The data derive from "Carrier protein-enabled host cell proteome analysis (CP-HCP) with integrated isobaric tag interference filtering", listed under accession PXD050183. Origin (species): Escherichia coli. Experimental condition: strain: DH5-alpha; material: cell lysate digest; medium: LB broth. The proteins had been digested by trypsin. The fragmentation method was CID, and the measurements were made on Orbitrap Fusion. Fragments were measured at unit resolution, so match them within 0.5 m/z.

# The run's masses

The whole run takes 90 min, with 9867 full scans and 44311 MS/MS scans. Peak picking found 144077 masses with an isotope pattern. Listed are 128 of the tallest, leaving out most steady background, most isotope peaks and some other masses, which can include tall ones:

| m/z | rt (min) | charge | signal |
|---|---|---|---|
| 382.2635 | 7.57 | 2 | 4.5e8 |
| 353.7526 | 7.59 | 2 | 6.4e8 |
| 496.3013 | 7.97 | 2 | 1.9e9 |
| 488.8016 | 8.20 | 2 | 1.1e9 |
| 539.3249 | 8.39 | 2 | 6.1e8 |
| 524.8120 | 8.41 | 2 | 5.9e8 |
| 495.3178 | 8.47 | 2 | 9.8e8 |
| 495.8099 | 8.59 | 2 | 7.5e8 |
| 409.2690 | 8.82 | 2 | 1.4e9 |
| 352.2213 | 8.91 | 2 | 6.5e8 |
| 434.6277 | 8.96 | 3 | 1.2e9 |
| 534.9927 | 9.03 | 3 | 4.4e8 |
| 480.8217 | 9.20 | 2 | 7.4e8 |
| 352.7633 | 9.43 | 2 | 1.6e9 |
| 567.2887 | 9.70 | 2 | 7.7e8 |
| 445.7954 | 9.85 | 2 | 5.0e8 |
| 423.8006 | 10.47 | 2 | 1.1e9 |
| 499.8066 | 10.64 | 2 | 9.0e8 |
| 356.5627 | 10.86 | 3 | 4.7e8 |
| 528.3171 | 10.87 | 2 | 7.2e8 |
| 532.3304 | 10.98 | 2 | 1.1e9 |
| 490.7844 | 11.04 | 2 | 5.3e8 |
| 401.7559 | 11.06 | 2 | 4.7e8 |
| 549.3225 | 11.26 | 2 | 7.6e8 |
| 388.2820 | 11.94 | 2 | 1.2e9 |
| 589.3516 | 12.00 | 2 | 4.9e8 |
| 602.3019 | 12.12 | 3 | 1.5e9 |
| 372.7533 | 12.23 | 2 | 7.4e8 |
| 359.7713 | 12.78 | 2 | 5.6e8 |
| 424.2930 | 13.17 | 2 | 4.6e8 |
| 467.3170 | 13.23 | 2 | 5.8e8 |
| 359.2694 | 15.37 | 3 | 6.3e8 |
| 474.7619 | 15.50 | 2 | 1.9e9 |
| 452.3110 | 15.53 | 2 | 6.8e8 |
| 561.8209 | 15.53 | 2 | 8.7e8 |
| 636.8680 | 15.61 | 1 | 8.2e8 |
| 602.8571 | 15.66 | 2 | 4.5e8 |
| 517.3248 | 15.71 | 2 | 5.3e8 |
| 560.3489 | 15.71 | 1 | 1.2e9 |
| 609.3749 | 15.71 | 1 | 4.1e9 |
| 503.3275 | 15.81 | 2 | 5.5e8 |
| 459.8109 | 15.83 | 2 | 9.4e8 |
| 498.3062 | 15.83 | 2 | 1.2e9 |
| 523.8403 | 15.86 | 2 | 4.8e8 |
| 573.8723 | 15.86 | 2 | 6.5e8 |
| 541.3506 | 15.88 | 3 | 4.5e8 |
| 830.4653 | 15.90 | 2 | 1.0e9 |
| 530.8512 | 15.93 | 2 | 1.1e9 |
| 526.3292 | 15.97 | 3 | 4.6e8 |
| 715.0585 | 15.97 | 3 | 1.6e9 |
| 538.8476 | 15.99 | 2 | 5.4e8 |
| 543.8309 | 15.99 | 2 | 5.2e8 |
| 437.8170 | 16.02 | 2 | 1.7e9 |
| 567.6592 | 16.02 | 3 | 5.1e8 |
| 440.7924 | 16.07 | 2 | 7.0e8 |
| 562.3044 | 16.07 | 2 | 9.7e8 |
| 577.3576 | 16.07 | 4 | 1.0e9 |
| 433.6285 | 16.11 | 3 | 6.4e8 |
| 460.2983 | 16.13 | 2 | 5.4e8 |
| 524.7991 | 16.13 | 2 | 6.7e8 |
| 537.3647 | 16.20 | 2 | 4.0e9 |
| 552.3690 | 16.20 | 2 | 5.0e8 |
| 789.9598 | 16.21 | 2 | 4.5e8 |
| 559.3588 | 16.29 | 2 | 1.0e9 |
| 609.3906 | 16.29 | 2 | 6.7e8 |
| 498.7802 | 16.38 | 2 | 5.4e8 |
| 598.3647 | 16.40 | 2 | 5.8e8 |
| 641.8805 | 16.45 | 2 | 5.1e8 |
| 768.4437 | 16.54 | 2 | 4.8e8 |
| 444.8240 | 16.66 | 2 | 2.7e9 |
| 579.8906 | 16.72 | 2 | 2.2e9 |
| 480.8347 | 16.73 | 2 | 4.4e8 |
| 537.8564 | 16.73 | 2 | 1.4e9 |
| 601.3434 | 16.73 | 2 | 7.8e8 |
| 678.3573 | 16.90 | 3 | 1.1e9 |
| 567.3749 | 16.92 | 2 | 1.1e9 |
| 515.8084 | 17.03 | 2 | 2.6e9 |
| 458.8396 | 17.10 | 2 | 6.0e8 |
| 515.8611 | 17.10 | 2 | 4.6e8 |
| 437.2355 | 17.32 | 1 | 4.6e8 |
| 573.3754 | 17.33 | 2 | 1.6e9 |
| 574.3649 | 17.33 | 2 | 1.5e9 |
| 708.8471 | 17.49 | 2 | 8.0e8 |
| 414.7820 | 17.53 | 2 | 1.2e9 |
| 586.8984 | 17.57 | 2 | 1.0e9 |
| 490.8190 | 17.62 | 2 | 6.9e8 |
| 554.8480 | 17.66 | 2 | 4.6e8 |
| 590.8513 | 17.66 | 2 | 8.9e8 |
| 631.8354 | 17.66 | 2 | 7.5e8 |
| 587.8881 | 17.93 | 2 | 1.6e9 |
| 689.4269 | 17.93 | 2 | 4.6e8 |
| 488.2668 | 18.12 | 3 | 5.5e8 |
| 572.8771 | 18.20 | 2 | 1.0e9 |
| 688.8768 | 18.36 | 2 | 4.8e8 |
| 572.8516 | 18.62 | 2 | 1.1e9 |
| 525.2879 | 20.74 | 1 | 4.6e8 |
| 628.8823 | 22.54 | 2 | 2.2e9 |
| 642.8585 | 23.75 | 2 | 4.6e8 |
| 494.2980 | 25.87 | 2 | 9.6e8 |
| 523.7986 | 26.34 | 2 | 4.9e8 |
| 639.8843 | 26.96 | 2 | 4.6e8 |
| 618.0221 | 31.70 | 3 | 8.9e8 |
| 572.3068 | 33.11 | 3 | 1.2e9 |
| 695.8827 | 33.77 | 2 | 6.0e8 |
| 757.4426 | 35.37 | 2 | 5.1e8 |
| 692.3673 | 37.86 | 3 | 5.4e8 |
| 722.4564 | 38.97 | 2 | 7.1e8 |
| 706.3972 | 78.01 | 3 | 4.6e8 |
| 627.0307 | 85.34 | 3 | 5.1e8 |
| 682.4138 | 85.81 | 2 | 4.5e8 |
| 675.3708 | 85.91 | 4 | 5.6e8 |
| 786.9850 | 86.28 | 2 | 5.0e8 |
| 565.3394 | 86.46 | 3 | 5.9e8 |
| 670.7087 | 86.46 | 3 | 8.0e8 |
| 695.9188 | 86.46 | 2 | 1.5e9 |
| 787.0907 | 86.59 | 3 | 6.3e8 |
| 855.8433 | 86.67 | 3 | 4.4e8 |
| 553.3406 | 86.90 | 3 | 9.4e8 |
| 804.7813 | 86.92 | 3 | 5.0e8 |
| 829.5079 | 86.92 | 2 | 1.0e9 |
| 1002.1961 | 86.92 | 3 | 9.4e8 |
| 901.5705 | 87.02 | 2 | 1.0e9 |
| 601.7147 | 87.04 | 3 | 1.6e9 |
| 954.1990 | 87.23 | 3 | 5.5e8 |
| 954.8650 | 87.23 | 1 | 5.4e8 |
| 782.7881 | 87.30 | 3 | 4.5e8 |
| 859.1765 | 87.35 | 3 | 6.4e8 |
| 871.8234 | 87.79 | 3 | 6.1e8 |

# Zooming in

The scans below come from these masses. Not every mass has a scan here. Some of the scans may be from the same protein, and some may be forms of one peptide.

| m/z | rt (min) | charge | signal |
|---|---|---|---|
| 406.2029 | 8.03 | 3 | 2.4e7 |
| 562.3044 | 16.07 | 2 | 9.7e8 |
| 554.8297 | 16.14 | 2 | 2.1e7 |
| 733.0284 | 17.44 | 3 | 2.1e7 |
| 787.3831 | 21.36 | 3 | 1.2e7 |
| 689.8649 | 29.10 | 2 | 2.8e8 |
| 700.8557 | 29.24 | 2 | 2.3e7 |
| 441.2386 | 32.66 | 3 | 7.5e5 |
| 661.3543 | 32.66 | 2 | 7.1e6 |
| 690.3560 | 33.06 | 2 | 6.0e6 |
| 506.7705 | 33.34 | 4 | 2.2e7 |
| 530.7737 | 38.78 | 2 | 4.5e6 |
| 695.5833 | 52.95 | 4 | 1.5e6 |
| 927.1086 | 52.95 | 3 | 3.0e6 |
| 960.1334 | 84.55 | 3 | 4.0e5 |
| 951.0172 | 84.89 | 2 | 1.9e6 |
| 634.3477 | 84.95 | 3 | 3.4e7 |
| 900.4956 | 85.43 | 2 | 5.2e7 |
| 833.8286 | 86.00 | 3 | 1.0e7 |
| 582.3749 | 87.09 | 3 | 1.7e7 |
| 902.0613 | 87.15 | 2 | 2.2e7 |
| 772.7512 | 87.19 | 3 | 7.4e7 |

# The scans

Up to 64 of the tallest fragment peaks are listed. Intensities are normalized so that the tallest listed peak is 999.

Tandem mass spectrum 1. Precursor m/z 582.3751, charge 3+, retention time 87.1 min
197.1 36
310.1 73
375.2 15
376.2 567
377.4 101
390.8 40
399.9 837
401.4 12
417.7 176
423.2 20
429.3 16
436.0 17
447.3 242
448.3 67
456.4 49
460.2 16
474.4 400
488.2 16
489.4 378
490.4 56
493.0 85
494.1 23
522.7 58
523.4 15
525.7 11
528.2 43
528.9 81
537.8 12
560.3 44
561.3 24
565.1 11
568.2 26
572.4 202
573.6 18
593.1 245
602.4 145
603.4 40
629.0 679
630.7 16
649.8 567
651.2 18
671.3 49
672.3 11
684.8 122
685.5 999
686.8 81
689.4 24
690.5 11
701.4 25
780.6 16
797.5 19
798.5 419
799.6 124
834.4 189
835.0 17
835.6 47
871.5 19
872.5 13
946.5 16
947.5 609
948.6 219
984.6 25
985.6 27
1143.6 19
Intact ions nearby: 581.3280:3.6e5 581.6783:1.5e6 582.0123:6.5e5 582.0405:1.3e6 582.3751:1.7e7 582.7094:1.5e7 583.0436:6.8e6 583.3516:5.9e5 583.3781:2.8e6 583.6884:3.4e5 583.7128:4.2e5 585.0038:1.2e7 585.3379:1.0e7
Top candidate: (tmt)-AEQIYIPVLIK(tmt) (near certain)
Protein: Tryptophanase (tnaA, P0A853)
Marked peaks:
685.5 b10²⁺
399.9 y5²⁺
629.0 b9²⁺
947.5 b6
376.2 y1
798.5 y5
474.4 b6²⁺
489.4 y2
447.3 y6-H2O²⁺
948.6 b6 isotope
572.4 b8²⁺
834.4 b5
417.7 b5²⁺
602.4 y3
799.6 y5 isotope
377.4 y1 isotope
528.9 y7-H2O²⁺
522.7 b7²⁺
490.4 y2 isotope
456.4 y6²⁺
671.3 b4
390.8 y5-H2O²⁺
603.4 y3 isotope
701.4 y4
672.3 b4 isotope

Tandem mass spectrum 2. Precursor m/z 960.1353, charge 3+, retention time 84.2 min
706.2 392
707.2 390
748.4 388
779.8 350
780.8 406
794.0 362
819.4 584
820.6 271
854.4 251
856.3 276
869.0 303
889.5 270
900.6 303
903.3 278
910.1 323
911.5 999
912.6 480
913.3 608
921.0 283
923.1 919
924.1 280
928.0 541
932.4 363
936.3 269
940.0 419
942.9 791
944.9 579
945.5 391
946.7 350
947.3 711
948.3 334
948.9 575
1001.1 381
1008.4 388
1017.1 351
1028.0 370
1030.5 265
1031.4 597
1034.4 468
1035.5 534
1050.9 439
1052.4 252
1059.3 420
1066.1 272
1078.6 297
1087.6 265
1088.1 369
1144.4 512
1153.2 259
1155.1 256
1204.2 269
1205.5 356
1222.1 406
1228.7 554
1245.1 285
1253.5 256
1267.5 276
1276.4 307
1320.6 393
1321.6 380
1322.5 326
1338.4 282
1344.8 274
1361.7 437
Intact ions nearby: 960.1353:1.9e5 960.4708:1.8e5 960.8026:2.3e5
Top candidate: (tmt)-VAFSNYFFDTTQGHSQINGC(cam)TVR (very likely)
Protein: Tryptophanase (tnaA, P0A853)
Marked peaks:
911.5 b6
923.1 b14²⁺
947.3 y8
819.4 y7
912.6 b6 isotope
1034.4 y9
1320.6 b9
706.2 y6
748.4 b5
1321.6 b9 isotope
779.8 y14²⁺
948.3 y8 isotope
1066.1 y18²⁺
1030.5 b16²⁺ or a7
854.4 b13²⁺

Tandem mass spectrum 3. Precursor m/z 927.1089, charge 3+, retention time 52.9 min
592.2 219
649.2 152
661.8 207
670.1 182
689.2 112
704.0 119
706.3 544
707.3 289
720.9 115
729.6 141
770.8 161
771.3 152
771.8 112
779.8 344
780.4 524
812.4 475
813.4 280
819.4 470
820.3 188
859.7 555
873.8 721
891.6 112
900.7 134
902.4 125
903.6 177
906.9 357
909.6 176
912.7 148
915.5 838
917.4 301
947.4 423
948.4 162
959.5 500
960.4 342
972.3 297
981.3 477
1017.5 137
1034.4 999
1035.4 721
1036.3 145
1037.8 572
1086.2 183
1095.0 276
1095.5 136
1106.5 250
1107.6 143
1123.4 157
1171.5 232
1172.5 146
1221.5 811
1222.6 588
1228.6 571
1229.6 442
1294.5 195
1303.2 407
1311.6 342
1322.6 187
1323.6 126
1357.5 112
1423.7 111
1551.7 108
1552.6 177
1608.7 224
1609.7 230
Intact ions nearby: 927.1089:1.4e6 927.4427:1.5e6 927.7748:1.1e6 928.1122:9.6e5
Relative to scan 2, the neutral mass is about 99.08 Da lighter. The peaks in common include scan 2's y6, y7, y8, y9 and y14²⁺. Shifted by that mass, divided by the ion's charge: that scan's b5 to 649.2 (b4 here), b6 to 812.4 (b5 here), b9 to 1221.5 (b8 here), b14²⁺ to 873.8 (b13²⁺ here).
Top candidate: (tmt)-AFSNYFFDTTQGHSQINGC(cam)TVR (near certain)
Protein: Tryptophanase (tnaA, P0A853)
Marked peaks:
1034.4 y9
1221.5 b8
873.8 b13²⁺
1035.4 y9 isotope
1222.6 b8 isotope
1037.8 b16²⁺
1228.6 y11
706.3 y6
959.5 b6
981.3 b15²⁺
812.4 b5
819.4 y7
1229.6 y11 isotope
947.4 y8
1303.2 b21²⁺
779.8 y14²⁺
960.4 b6 isotope
917.4 b14²⁺
707.3 y6 isotope
813.4 b5 isotope
1095.0 b17²⁺
1106.5 b7
1171.5 y10
1609.7 b12 isotope
1608.7 b12
592.2 y5
820.3 y7 isotope
1322.6 b9
948.4 y8 isotope
1123.4 y19²⁺ or b18²⁺
649.2 b4
1172.5 y10 isotope
1107.6 b7 isotope
729.6 y13²⁺
1323.6 b9 isotope
1423.7 b10
1551.7 b11

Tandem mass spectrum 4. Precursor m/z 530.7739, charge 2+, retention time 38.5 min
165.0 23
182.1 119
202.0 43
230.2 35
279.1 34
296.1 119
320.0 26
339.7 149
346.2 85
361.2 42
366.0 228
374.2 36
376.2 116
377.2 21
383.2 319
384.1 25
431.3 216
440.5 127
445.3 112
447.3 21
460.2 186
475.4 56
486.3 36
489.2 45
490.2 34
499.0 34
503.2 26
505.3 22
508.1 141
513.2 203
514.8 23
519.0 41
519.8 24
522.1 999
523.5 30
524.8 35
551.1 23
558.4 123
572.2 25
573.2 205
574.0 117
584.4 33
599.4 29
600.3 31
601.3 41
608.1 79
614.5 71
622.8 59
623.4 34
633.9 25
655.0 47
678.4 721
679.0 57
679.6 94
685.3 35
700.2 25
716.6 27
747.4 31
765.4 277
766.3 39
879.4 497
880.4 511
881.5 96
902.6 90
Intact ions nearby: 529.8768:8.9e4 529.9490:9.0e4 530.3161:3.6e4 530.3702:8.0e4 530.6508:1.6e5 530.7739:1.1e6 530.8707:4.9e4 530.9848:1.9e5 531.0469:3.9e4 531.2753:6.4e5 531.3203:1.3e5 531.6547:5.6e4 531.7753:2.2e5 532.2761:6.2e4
Top candidate: (tmt)-MVAFSNY (very likely)
Protein: Tryptophanase (tnaA, P0A853)
Marked peaks:
522.1 precursor-H2O²⁺
678.4 b4
879.4 b6
383.2 y3
765.4 b5
366.0 y3-NH3
513.2 b3-H2O
460.2 b2
182.1 y1
296.1 y2
361.2 b1
601.3 y5
766.3 b5 isotope
279.1 y2-NH3
747.4 b5-H2O
503.2 a3
384.1 y3 isotope

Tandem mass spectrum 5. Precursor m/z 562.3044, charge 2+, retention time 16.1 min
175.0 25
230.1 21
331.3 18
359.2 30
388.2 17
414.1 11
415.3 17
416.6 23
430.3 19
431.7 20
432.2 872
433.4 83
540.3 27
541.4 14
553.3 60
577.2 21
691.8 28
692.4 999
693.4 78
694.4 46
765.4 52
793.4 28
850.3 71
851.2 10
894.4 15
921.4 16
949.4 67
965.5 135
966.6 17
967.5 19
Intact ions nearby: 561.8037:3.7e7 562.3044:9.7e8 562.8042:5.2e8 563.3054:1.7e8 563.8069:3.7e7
Top candidate: (tmt)-EAFDTGVR (near certain)
Protein: Tryptophanase (tnaA, P0A853)
Marked peaks:
692.4 b4
432.2 y4
693.4 b4 isotope
850.3 b6
949.4 b7
553.3 precursor-H2O²⁺
359.2 b1
793.4 b5
175.0 y1
577.2 b3
430.3 b2
851.2 b6 isotope

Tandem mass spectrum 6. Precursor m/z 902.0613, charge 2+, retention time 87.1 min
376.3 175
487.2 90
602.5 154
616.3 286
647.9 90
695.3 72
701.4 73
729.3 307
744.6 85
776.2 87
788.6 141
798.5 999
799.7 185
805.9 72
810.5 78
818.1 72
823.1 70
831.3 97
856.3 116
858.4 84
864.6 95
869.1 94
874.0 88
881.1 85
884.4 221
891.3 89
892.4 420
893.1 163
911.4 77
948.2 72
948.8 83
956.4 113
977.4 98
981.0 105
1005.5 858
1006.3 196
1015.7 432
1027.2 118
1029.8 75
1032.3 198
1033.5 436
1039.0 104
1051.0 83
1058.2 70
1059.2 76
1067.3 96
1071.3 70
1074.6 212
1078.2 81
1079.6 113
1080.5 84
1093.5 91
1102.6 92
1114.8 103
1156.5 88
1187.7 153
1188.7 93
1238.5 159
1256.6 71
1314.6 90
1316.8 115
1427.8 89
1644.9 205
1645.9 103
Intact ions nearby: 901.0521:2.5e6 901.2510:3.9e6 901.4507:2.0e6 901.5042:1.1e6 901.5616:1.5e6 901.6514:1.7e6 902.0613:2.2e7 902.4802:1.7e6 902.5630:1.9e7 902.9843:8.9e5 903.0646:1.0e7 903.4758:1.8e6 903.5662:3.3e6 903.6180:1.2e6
Relative to scan 1, the neutral mass is about 58.00 Da heavier. Shared peaks include scan 1's y1, y3 and y5. Moved by the same mass: scan 1's b4 to 729.3 (b5 here), b5 to 892.4 (b6 here), b6 to 1005.5 (b7 here).
Top candidate: (tmt)-GAEQ(deam)IYIPVLIK(tmt) (near certain)
Protein: Tryptophanase (tnaA, P0A853)
Marked peaks:
798.5 y5
1005.5 b7
892.4 b6
729.3 b5
616.3 b4
1074.6 y7
1006.3 b7 isotope
799.7 y5 isotope
376.3 y1
893.1 precursor-H2O²⁺
602.5 y3
1187.7 y8
1316.8 y9
977.4 a7
1188.7 y8 isotope
1102.6 b8
487.2 b3
1314.6 b10
1427.8 b11

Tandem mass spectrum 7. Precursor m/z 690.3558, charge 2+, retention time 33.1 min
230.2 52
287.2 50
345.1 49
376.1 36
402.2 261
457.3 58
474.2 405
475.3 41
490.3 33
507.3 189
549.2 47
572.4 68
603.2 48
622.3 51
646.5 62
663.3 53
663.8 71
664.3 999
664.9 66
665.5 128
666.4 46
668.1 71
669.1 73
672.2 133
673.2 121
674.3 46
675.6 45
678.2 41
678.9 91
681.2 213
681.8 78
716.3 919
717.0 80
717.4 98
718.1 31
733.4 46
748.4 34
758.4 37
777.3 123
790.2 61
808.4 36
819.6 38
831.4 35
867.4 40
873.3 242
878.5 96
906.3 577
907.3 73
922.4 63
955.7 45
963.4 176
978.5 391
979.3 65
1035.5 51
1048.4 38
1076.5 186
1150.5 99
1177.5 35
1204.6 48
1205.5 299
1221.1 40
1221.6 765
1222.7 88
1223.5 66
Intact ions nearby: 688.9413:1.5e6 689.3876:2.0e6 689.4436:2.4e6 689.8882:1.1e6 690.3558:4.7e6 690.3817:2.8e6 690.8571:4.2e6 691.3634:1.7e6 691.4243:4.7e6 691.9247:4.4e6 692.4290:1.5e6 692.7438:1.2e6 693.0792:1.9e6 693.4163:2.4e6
Top candidate: (tmt)-GN(deam)FDLEGLER (near certain)
Protein: Tryptophanase (tnaA, P0A853)
Marked peaks:
664.3 b4
716.3 y6
906.3 b6
474.2 y4
978.5 y8
1205.5 b9
402.2 b2
681.2 precursor-H2O²⁺
1076.5 b8
963.4 b7
777.3 b5
878.5 a6
907.3 b6 isotope
979.3 y8 isotope
457.3 y4-NH3
287.2 b1
603.2 y5
549.2 b3
475.3 y4 isotope
831.4 y7
1177.5 a9

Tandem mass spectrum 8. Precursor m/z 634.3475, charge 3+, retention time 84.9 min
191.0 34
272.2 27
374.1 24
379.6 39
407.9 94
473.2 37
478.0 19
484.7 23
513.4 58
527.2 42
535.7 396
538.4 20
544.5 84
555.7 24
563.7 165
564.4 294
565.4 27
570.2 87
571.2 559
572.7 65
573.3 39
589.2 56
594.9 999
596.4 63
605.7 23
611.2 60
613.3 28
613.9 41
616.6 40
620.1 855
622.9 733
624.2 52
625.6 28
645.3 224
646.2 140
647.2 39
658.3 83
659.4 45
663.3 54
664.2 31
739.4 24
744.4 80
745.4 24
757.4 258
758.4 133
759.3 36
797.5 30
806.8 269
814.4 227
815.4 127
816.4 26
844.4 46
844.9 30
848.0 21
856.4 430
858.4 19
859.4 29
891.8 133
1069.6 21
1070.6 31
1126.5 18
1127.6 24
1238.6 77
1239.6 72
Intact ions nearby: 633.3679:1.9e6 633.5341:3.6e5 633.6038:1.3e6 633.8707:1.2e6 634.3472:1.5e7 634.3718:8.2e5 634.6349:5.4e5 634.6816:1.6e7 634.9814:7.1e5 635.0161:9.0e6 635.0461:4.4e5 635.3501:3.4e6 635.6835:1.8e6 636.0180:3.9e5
Top candidate: (tmt)-GIEEVGPNNVPYIVAT (very likely)
Protein: Tryptophanase (tnaA, P0A853)
Marked peaks:
620.1 b10²⁺
856.4 b14²⁺
806.8 b13²⁺
757.4 b5
814.4 b6
645.3 y6-H2O
758.4 b5 isotope
891.8 b15²⁺
815.4 b6 isotope
407.9 b6²⁺
570.2 b9²⁺
658.3 b4
744.4 y7-H2O
1238.6 b10
1239.6 b10 isotope
513.4 b8²⁺
663.3 y6
191.0 y2
664.2 y6 isotope
859.4 y8-NH3
745.4 y7-H2O isotope
739.4 b5-H2O
1127.6 y11-NH3

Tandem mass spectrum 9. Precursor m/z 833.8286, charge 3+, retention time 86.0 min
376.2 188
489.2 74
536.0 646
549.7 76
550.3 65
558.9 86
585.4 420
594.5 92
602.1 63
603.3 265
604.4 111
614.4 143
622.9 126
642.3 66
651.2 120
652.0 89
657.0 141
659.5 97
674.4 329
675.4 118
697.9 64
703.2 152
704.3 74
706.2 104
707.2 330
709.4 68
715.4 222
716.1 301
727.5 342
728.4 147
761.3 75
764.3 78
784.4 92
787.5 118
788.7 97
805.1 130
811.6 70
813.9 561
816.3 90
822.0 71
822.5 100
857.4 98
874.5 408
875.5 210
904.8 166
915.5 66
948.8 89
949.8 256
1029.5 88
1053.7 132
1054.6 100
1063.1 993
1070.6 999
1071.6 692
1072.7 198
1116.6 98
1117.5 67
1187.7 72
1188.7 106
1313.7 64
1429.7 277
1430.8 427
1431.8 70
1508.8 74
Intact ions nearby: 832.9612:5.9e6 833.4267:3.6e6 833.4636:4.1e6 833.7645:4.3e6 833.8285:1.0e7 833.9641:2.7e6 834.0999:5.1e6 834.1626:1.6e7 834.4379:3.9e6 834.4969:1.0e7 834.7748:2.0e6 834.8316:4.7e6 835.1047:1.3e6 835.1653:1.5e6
Top candidate: (tmt)-IVATITSNSAGGQPVSLANLK(tmt) (near certain)
Protein: Tryptophanase (tnaA, P0A853)
Marked peaks:
1070.6 y8
1063.1 b20²⁺
1071.6 y8 isotope
536.0 y8²⁺
813.9 b15²⁺
585.4 b10-H2O²⁺
874.5 y6
727.5 b5
674.4 y4
1429.7 b13
603.3 y3
715.4 b13²⁺
875.5 y6 isotope
376.2 y1
728.4 b5 isotope
614.4 b4
657.0 y11²⁺
1053.7 b20-H2O²⁺ or y8-NH3
622.9 b11²⁺
651.2 b12²⁺
675.4 y4 isotope
787.5 y5
604.4 y3 isotope
857.4 b16²⁺ or y6-NH3
1116.6 b9
784.4 y14-NH3²⁺ or y14-H2O²⁺
594.5 b10²⁺
948.8 b18²⁺
1029.5 b8 or y19²⁺
558.9 b9²⁺
764.3 b14²⁺
489.2 y2
1508.8 b14-H2O
1187.7 b10
709.4 b5-H2O
1117.5 b9 isotope
915.5 b7
642.3 b12-H2O²⁺

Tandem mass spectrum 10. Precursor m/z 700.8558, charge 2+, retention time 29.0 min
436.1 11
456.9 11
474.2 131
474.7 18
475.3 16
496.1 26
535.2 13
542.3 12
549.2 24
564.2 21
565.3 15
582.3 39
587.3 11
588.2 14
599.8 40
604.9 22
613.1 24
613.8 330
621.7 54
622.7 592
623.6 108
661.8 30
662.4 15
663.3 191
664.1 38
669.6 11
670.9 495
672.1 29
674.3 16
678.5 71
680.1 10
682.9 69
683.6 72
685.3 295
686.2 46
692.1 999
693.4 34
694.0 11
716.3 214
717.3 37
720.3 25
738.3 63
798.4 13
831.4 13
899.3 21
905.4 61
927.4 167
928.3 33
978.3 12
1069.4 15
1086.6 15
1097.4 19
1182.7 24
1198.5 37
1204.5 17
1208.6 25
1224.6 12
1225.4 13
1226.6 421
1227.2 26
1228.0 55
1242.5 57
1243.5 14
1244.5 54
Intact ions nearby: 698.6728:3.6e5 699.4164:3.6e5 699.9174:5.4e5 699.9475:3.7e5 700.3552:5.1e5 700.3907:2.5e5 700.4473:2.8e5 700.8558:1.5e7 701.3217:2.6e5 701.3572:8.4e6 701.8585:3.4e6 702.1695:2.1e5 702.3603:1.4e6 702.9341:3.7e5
Top candidate: no confident match

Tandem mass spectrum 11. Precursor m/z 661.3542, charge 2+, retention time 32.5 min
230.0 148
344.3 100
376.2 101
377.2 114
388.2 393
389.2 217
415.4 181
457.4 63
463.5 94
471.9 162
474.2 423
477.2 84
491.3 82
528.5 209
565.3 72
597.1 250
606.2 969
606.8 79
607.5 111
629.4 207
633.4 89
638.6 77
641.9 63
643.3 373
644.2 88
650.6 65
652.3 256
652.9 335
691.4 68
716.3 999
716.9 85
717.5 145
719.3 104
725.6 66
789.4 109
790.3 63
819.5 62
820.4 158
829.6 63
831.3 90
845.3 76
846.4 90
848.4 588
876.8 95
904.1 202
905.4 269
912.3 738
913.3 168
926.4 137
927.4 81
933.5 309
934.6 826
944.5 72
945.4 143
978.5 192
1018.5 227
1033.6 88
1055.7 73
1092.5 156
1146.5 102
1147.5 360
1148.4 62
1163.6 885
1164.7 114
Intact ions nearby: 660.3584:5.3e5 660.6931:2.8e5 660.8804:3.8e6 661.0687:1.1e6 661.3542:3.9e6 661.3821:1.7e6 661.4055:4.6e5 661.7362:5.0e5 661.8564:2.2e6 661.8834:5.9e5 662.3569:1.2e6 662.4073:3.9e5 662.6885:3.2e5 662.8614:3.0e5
Relative to scan 7, the neutral mass is about 58.00 Da lighter. The peaks in common include that scan's y4, y6 and y8. Shifted by that mass: scan 7's b2 to 344.3 (b1 here), b3 to 491.3 (b2 here), b4 to 606.2 (b3 here), b5 to 719.3 (b4 here), b6 to 848.4 (b5 here).
Top candidate: (tmt)-NFDLEGLER (near certain)
Protein: Tryptophanase (tnaA, P0A853)
Marked peaks:
716.3 y6
606.2 b3
848.4 b5
474.2 y4
1147.5 b8
905.4 b6
652.3 precursor-H2O²⁺
1018.5 b7
978.5 y8
820.4 a5
719.3 b4
344.3 b1
831.3 y7 or b5-NH3
491.3 b2
691.4 a4
1148.4 b8 isotope

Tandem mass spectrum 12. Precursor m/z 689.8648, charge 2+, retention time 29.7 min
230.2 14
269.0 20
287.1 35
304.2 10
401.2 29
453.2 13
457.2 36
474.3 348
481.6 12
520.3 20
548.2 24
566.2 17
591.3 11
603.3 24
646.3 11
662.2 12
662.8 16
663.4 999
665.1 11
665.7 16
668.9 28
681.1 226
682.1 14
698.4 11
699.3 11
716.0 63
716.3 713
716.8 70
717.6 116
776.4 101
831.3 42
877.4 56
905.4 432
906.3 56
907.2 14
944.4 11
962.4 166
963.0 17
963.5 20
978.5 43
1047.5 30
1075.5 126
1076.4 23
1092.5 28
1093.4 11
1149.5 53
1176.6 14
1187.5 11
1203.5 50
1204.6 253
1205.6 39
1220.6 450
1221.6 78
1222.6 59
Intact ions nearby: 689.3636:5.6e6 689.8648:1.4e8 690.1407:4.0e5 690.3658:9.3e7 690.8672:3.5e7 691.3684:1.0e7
Compared with scan 7, this peptide measures about 0.98 Da lighter. The peaks in common include scan 7's y4, y5, y6, y7 and y8.
Top candidate: (tmt)-GNFDLEGLER (near certain)
Protein: Tryptophanase (tnaA, P0A853)
Marked peaks:
663.4 b4
716.3 y6
905.4 b6
474.3 y4
1204.6 b9
681.1 precursor-H2O²⁺
962.4 b7
1075.5 b8
776.4 b5
877.4 a6
906.3 b6 isotope
978.5 y8
831.3 y7
1205.6 b9 isotope
457.2 y4-NH3
1047.5 a8
401.2 b2
1092.5 y9
603.3 y5
548.2 b3
1076.4 b8 isotope
520.3 a3
1093.4 y9 isotope
944.4 b7-H2O
646.3 b4-NH3

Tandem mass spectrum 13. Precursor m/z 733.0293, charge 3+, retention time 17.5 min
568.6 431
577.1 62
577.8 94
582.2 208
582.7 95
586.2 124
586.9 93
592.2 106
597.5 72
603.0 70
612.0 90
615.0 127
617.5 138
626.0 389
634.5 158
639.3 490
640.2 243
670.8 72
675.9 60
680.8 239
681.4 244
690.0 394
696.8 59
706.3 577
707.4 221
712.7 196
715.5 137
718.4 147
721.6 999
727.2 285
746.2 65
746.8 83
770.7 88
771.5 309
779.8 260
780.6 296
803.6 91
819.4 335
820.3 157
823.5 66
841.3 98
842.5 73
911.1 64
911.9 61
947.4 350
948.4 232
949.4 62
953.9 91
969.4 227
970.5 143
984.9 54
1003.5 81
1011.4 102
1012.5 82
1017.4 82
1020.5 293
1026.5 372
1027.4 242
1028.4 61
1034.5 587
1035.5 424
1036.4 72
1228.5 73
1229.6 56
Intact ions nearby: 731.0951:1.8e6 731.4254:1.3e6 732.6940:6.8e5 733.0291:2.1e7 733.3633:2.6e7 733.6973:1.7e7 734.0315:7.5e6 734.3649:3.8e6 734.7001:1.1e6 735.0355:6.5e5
Compared with scan 3, this peptide measures about 582.24 Da lighter. Shared peaks include scan 3's y5, y6, y7, y8, y9, y11 and y14²⁺. Shifted by that mass, divided by the ion's charge: that scan's b8 to 639.3 (b3 here), b10 to 841.3 (b5 here), b11 to 969.4 (b6 here), b12 to 1026.5 (b7 here), b14²⁺ to 626.0 (b9²⁺ here).
Top candidate: (tmt)-FFDTTQGHSQINGC(cam)TVR (near certain)
Protein: Tryptophanase (tnaA, P0A853)
Marked peaks:
1034.5 y9
706.3 y6
639.3 b3
1035.5 y9 isotope
690.0 b10²⁺
626.0 b9²⁺
1026.5 b7
947.4 y8
819.4 y7
727.2 precursor-H2O³⁺
779.8 y14²⁺
640.2 b3 isotope
1027.4 b7 isotope
680.8 b10-H2O²⁺
948.4 y8 isotope
969.4 b6
707.4 y6 isotope
582.2 b8²⁺
820.3 y7 isotope
970.5 b6 isotope
615.0 y11²⁺
586.2 y10²⁺
592.2 y5
841.3 b5
803.6 b12²⁺
746.8 b11²⁺
1228.5 y11
911.1 y16²⁺
1229.6 y11 isotope

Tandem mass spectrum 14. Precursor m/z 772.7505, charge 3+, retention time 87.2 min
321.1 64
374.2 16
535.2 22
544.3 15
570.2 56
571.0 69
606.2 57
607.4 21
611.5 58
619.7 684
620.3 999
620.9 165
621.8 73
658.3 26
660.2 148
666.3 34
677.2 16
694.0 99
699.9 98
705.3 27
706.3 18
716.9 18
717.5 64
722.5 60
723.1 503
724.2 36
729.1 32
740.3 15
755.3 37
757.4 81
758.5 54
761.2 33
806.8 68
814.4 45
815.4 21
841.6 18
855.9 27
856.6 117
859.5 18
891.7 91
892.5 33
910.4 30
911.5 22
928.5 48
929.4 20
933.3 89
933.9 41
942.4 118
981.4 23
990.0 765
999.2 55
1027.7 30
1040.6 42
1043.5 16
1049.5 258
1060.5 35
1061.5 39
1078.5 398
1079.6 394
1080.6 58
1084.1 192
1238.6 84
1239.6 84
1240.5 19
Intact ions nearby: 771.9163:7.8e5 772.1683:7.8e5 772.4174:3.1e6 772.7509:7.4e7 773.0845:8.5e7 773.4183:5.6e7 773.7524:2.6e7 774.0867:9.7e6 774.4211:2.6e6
Against scan 8, this peptide measures about 415.21 Da heavier. Shared peaks include that scan's b4, b5, b6, b10, b10²⁺ and b15²⁺. Shifted by that mass: that scan's y2 to 606.2 (y6 here), y6 to 1078.5 (y10 here).
Top candidate: (tmt)-GIEEVGPNNVPYIVATITSN (very likely)
Protein: Tryptophanase (tnaA, P0A853)
Marked peaks:
620.3 b10²⁺
1078.5 y10
1049.5 b18²⁺
1084.1 b19-H2O²⁺ or b19-NH3²⁺
942.4 b16²⁺
891.7 b15²⁺
933.3 b16-H2O²⁺
1238.6 b10
757.4 b5
321.1 y3
606.2 y6
814.4 b6
705.3 y7
658.3 b4
981.4 y9
535.2 y5
815.4 b6 isotope

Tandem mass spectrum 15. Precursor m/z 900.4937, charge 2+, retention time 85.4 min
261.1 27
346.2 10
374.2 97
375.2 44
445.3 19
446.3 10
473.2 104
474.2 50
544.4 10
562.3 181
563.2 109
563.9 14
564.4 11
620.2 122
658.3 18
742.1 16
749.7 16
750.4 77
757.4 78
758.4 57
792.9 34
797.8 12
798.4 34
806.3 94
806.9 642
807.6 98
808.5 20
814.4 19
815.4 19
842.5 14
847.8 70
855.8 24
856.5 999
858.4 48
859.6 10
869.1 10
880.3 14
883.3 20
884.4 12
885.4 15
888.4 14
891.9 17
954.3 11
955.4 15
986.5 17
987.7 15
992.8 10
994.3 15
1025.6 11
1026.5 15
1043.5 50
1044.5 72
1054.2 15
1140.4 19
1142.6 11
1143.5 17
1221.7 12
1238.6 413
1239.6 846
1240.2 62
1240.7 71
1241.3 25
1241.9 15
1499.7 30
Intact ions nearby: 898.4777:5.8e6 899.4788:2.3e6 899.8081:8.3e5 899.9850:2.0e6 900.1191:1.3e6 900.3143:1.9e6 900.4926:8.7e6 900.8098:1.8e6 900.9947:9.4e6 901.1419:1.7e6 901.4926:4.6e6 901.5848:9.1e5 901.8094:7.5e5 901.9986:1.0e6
Against scan 8, this peptide measures about 101.05 Da lighter. The peaks in common include scan 8's b5 and b10. Shifted by that mass: that scan's y6 to 562.3 (y5 here).
Top candidate: (tmt)-GIEEVGPNNVPYIVA (very likely)
Protein: Tryptophanase (tnaA, P0A853)
Marked peaks:
1238.6 b10
562.3 y5
757.4 b5
1043.5 y10

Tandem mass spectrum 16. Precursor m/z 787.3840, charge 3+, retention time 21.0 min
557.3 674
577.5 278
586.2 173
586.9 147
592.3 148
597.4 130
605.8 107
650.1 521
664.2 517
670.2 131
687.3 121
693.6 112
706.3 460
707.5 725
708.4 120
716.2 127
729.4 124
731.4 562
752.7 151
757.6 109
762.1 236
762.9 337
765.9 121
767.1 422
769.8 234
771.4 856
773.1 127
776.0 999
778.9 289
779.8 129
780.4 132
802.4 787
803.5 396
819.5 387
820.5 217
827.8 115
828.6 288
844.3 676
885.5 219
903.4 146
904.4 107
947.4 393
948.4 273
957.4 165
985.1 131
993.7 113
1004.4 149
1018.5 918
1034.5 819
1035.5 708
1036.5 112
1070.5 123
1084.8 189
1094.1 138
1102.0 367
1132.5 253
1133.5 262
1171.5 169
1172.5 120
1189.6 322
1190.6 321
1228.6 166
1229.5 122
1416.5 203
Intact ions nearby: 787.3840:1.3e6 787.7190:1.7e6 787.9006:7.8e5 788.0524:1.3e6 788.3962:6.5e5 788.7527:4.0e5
Compared with scan 13, this peptide measures about 163.06 Da heavier. Recurring here: scan 13's y5, y6, y7, y8, y9, y10²⁺ and y11. Shifted by that mass, divided by the ion's charge: that scan's b3 to 802.4 (b4 here), b5 to 1004.4 (b6 here), b6 to 1132.5 (b7 here), b7 to 1189.6 (b8 here), b9²⁺ to 707.5 (b10²⁺ here).
Top candidate: (tmt)-YFFDTTQGHSQINGC(cam)TVR (near certain)
Protein: Tryptophanase (tnaA, P0A853)
Marked peaks:
771.4 b11²⁺
1034.5 y9
802.4 b4
707.5 b10²⁺
664.2 b9²⁺
706.3 y6
803.5 b4 isotope
947.4 y8
819.5 y7
1189.6 b8
948.4 y8 isotope
1132.5 b7
820.5 y7 isotope
586.2 y10²⁺
1171.5 y10 or b8-H2O
1228.6 y11
1004.4 b6
592.3 y5
903.4 b5
729.4 y13²⁺
1229.5 y11 isotope
687.3 b3
993.7 b15²⁺
904.4 b5 isotope

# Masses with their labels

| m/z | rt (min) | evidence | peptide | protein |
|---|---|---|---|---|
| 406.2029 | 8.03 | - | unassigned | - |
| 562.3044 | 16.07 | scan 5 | (tmt)-EAFDTGVR | tnaA |
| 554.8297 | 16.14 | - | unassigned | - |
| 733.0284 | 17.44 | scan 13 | (tmt)-FFDTTQGHSQINGC(cam)TVR | tnaA |
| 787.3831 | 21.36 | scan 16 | (tmt)-YFFDTTQGHSQINGC(cam)TVR | tnaA |
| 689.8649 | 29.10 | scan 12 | (tmt)-GNFDLEGLER | tnaA |
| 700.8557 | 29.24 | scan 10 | unassigned | - |
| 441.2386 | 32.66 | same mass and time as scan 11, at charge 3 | (tmt)-NFDLEGLER | tnaA |
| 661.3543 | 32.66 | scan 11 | (tmt)-NFDLEGLER | tnaA |
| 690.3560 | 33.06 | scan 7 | (tmt)-GN(deam)FDLEGLER | tnaA |
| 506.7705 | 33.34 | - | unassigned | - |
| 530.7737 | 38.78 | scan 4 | (tmt)-MVAFSNY | tnaA |
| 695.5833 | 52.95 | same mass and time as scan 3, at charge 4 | (tmt)-AFSNYFFDTTQGHSQINGC(cam)TVR | tnaA |
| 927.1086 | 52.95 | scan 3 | (tmt)-AFSNYFFDTTQGHSQINGC(cam)TVR | tnaA |
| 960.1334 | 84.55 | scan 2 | (tmt)-VAFSNYFFDTTQGHSQINGC(cam)TVR | tnaA |
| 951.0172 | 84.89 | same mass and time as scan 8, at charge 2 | (tmt)-GIEEVGPNNVPYIVAT | tnaA |
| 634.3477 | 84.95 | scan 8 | (tmt)-GIEEVGPNNVPYIVAT | tnaA |
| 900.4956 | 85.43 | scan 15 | (tmt)-GIEEVGPNNVPYIVA | tnaA |
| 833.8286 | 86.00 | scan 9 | (tmt)-IVATITSNSAGGQPVSLANLK(tmt) | tnaA |
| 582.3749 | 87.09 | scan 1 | (tmt)-AEQIYIPVLIK(tmt) | tnaA |
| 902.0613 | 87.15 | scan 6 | (tmt)-GAEQ(deam)IYIPVLIK(tmt) | tnaA |
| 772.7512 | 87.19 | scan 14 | (tmt)-GIEEVGPNNVPYIVATITSN | tnaA |

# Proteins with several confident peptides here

- Scans 1, 2, 3, 4, 5, 6, 7, 8, 9, 11, 12, 13, 14, 15 and 16: 14 peptides of Tryptophanase (tnaA, P0A853). These scans cover residues 104-115, 128-151, 157-164 and 169-211 of its 471 residues.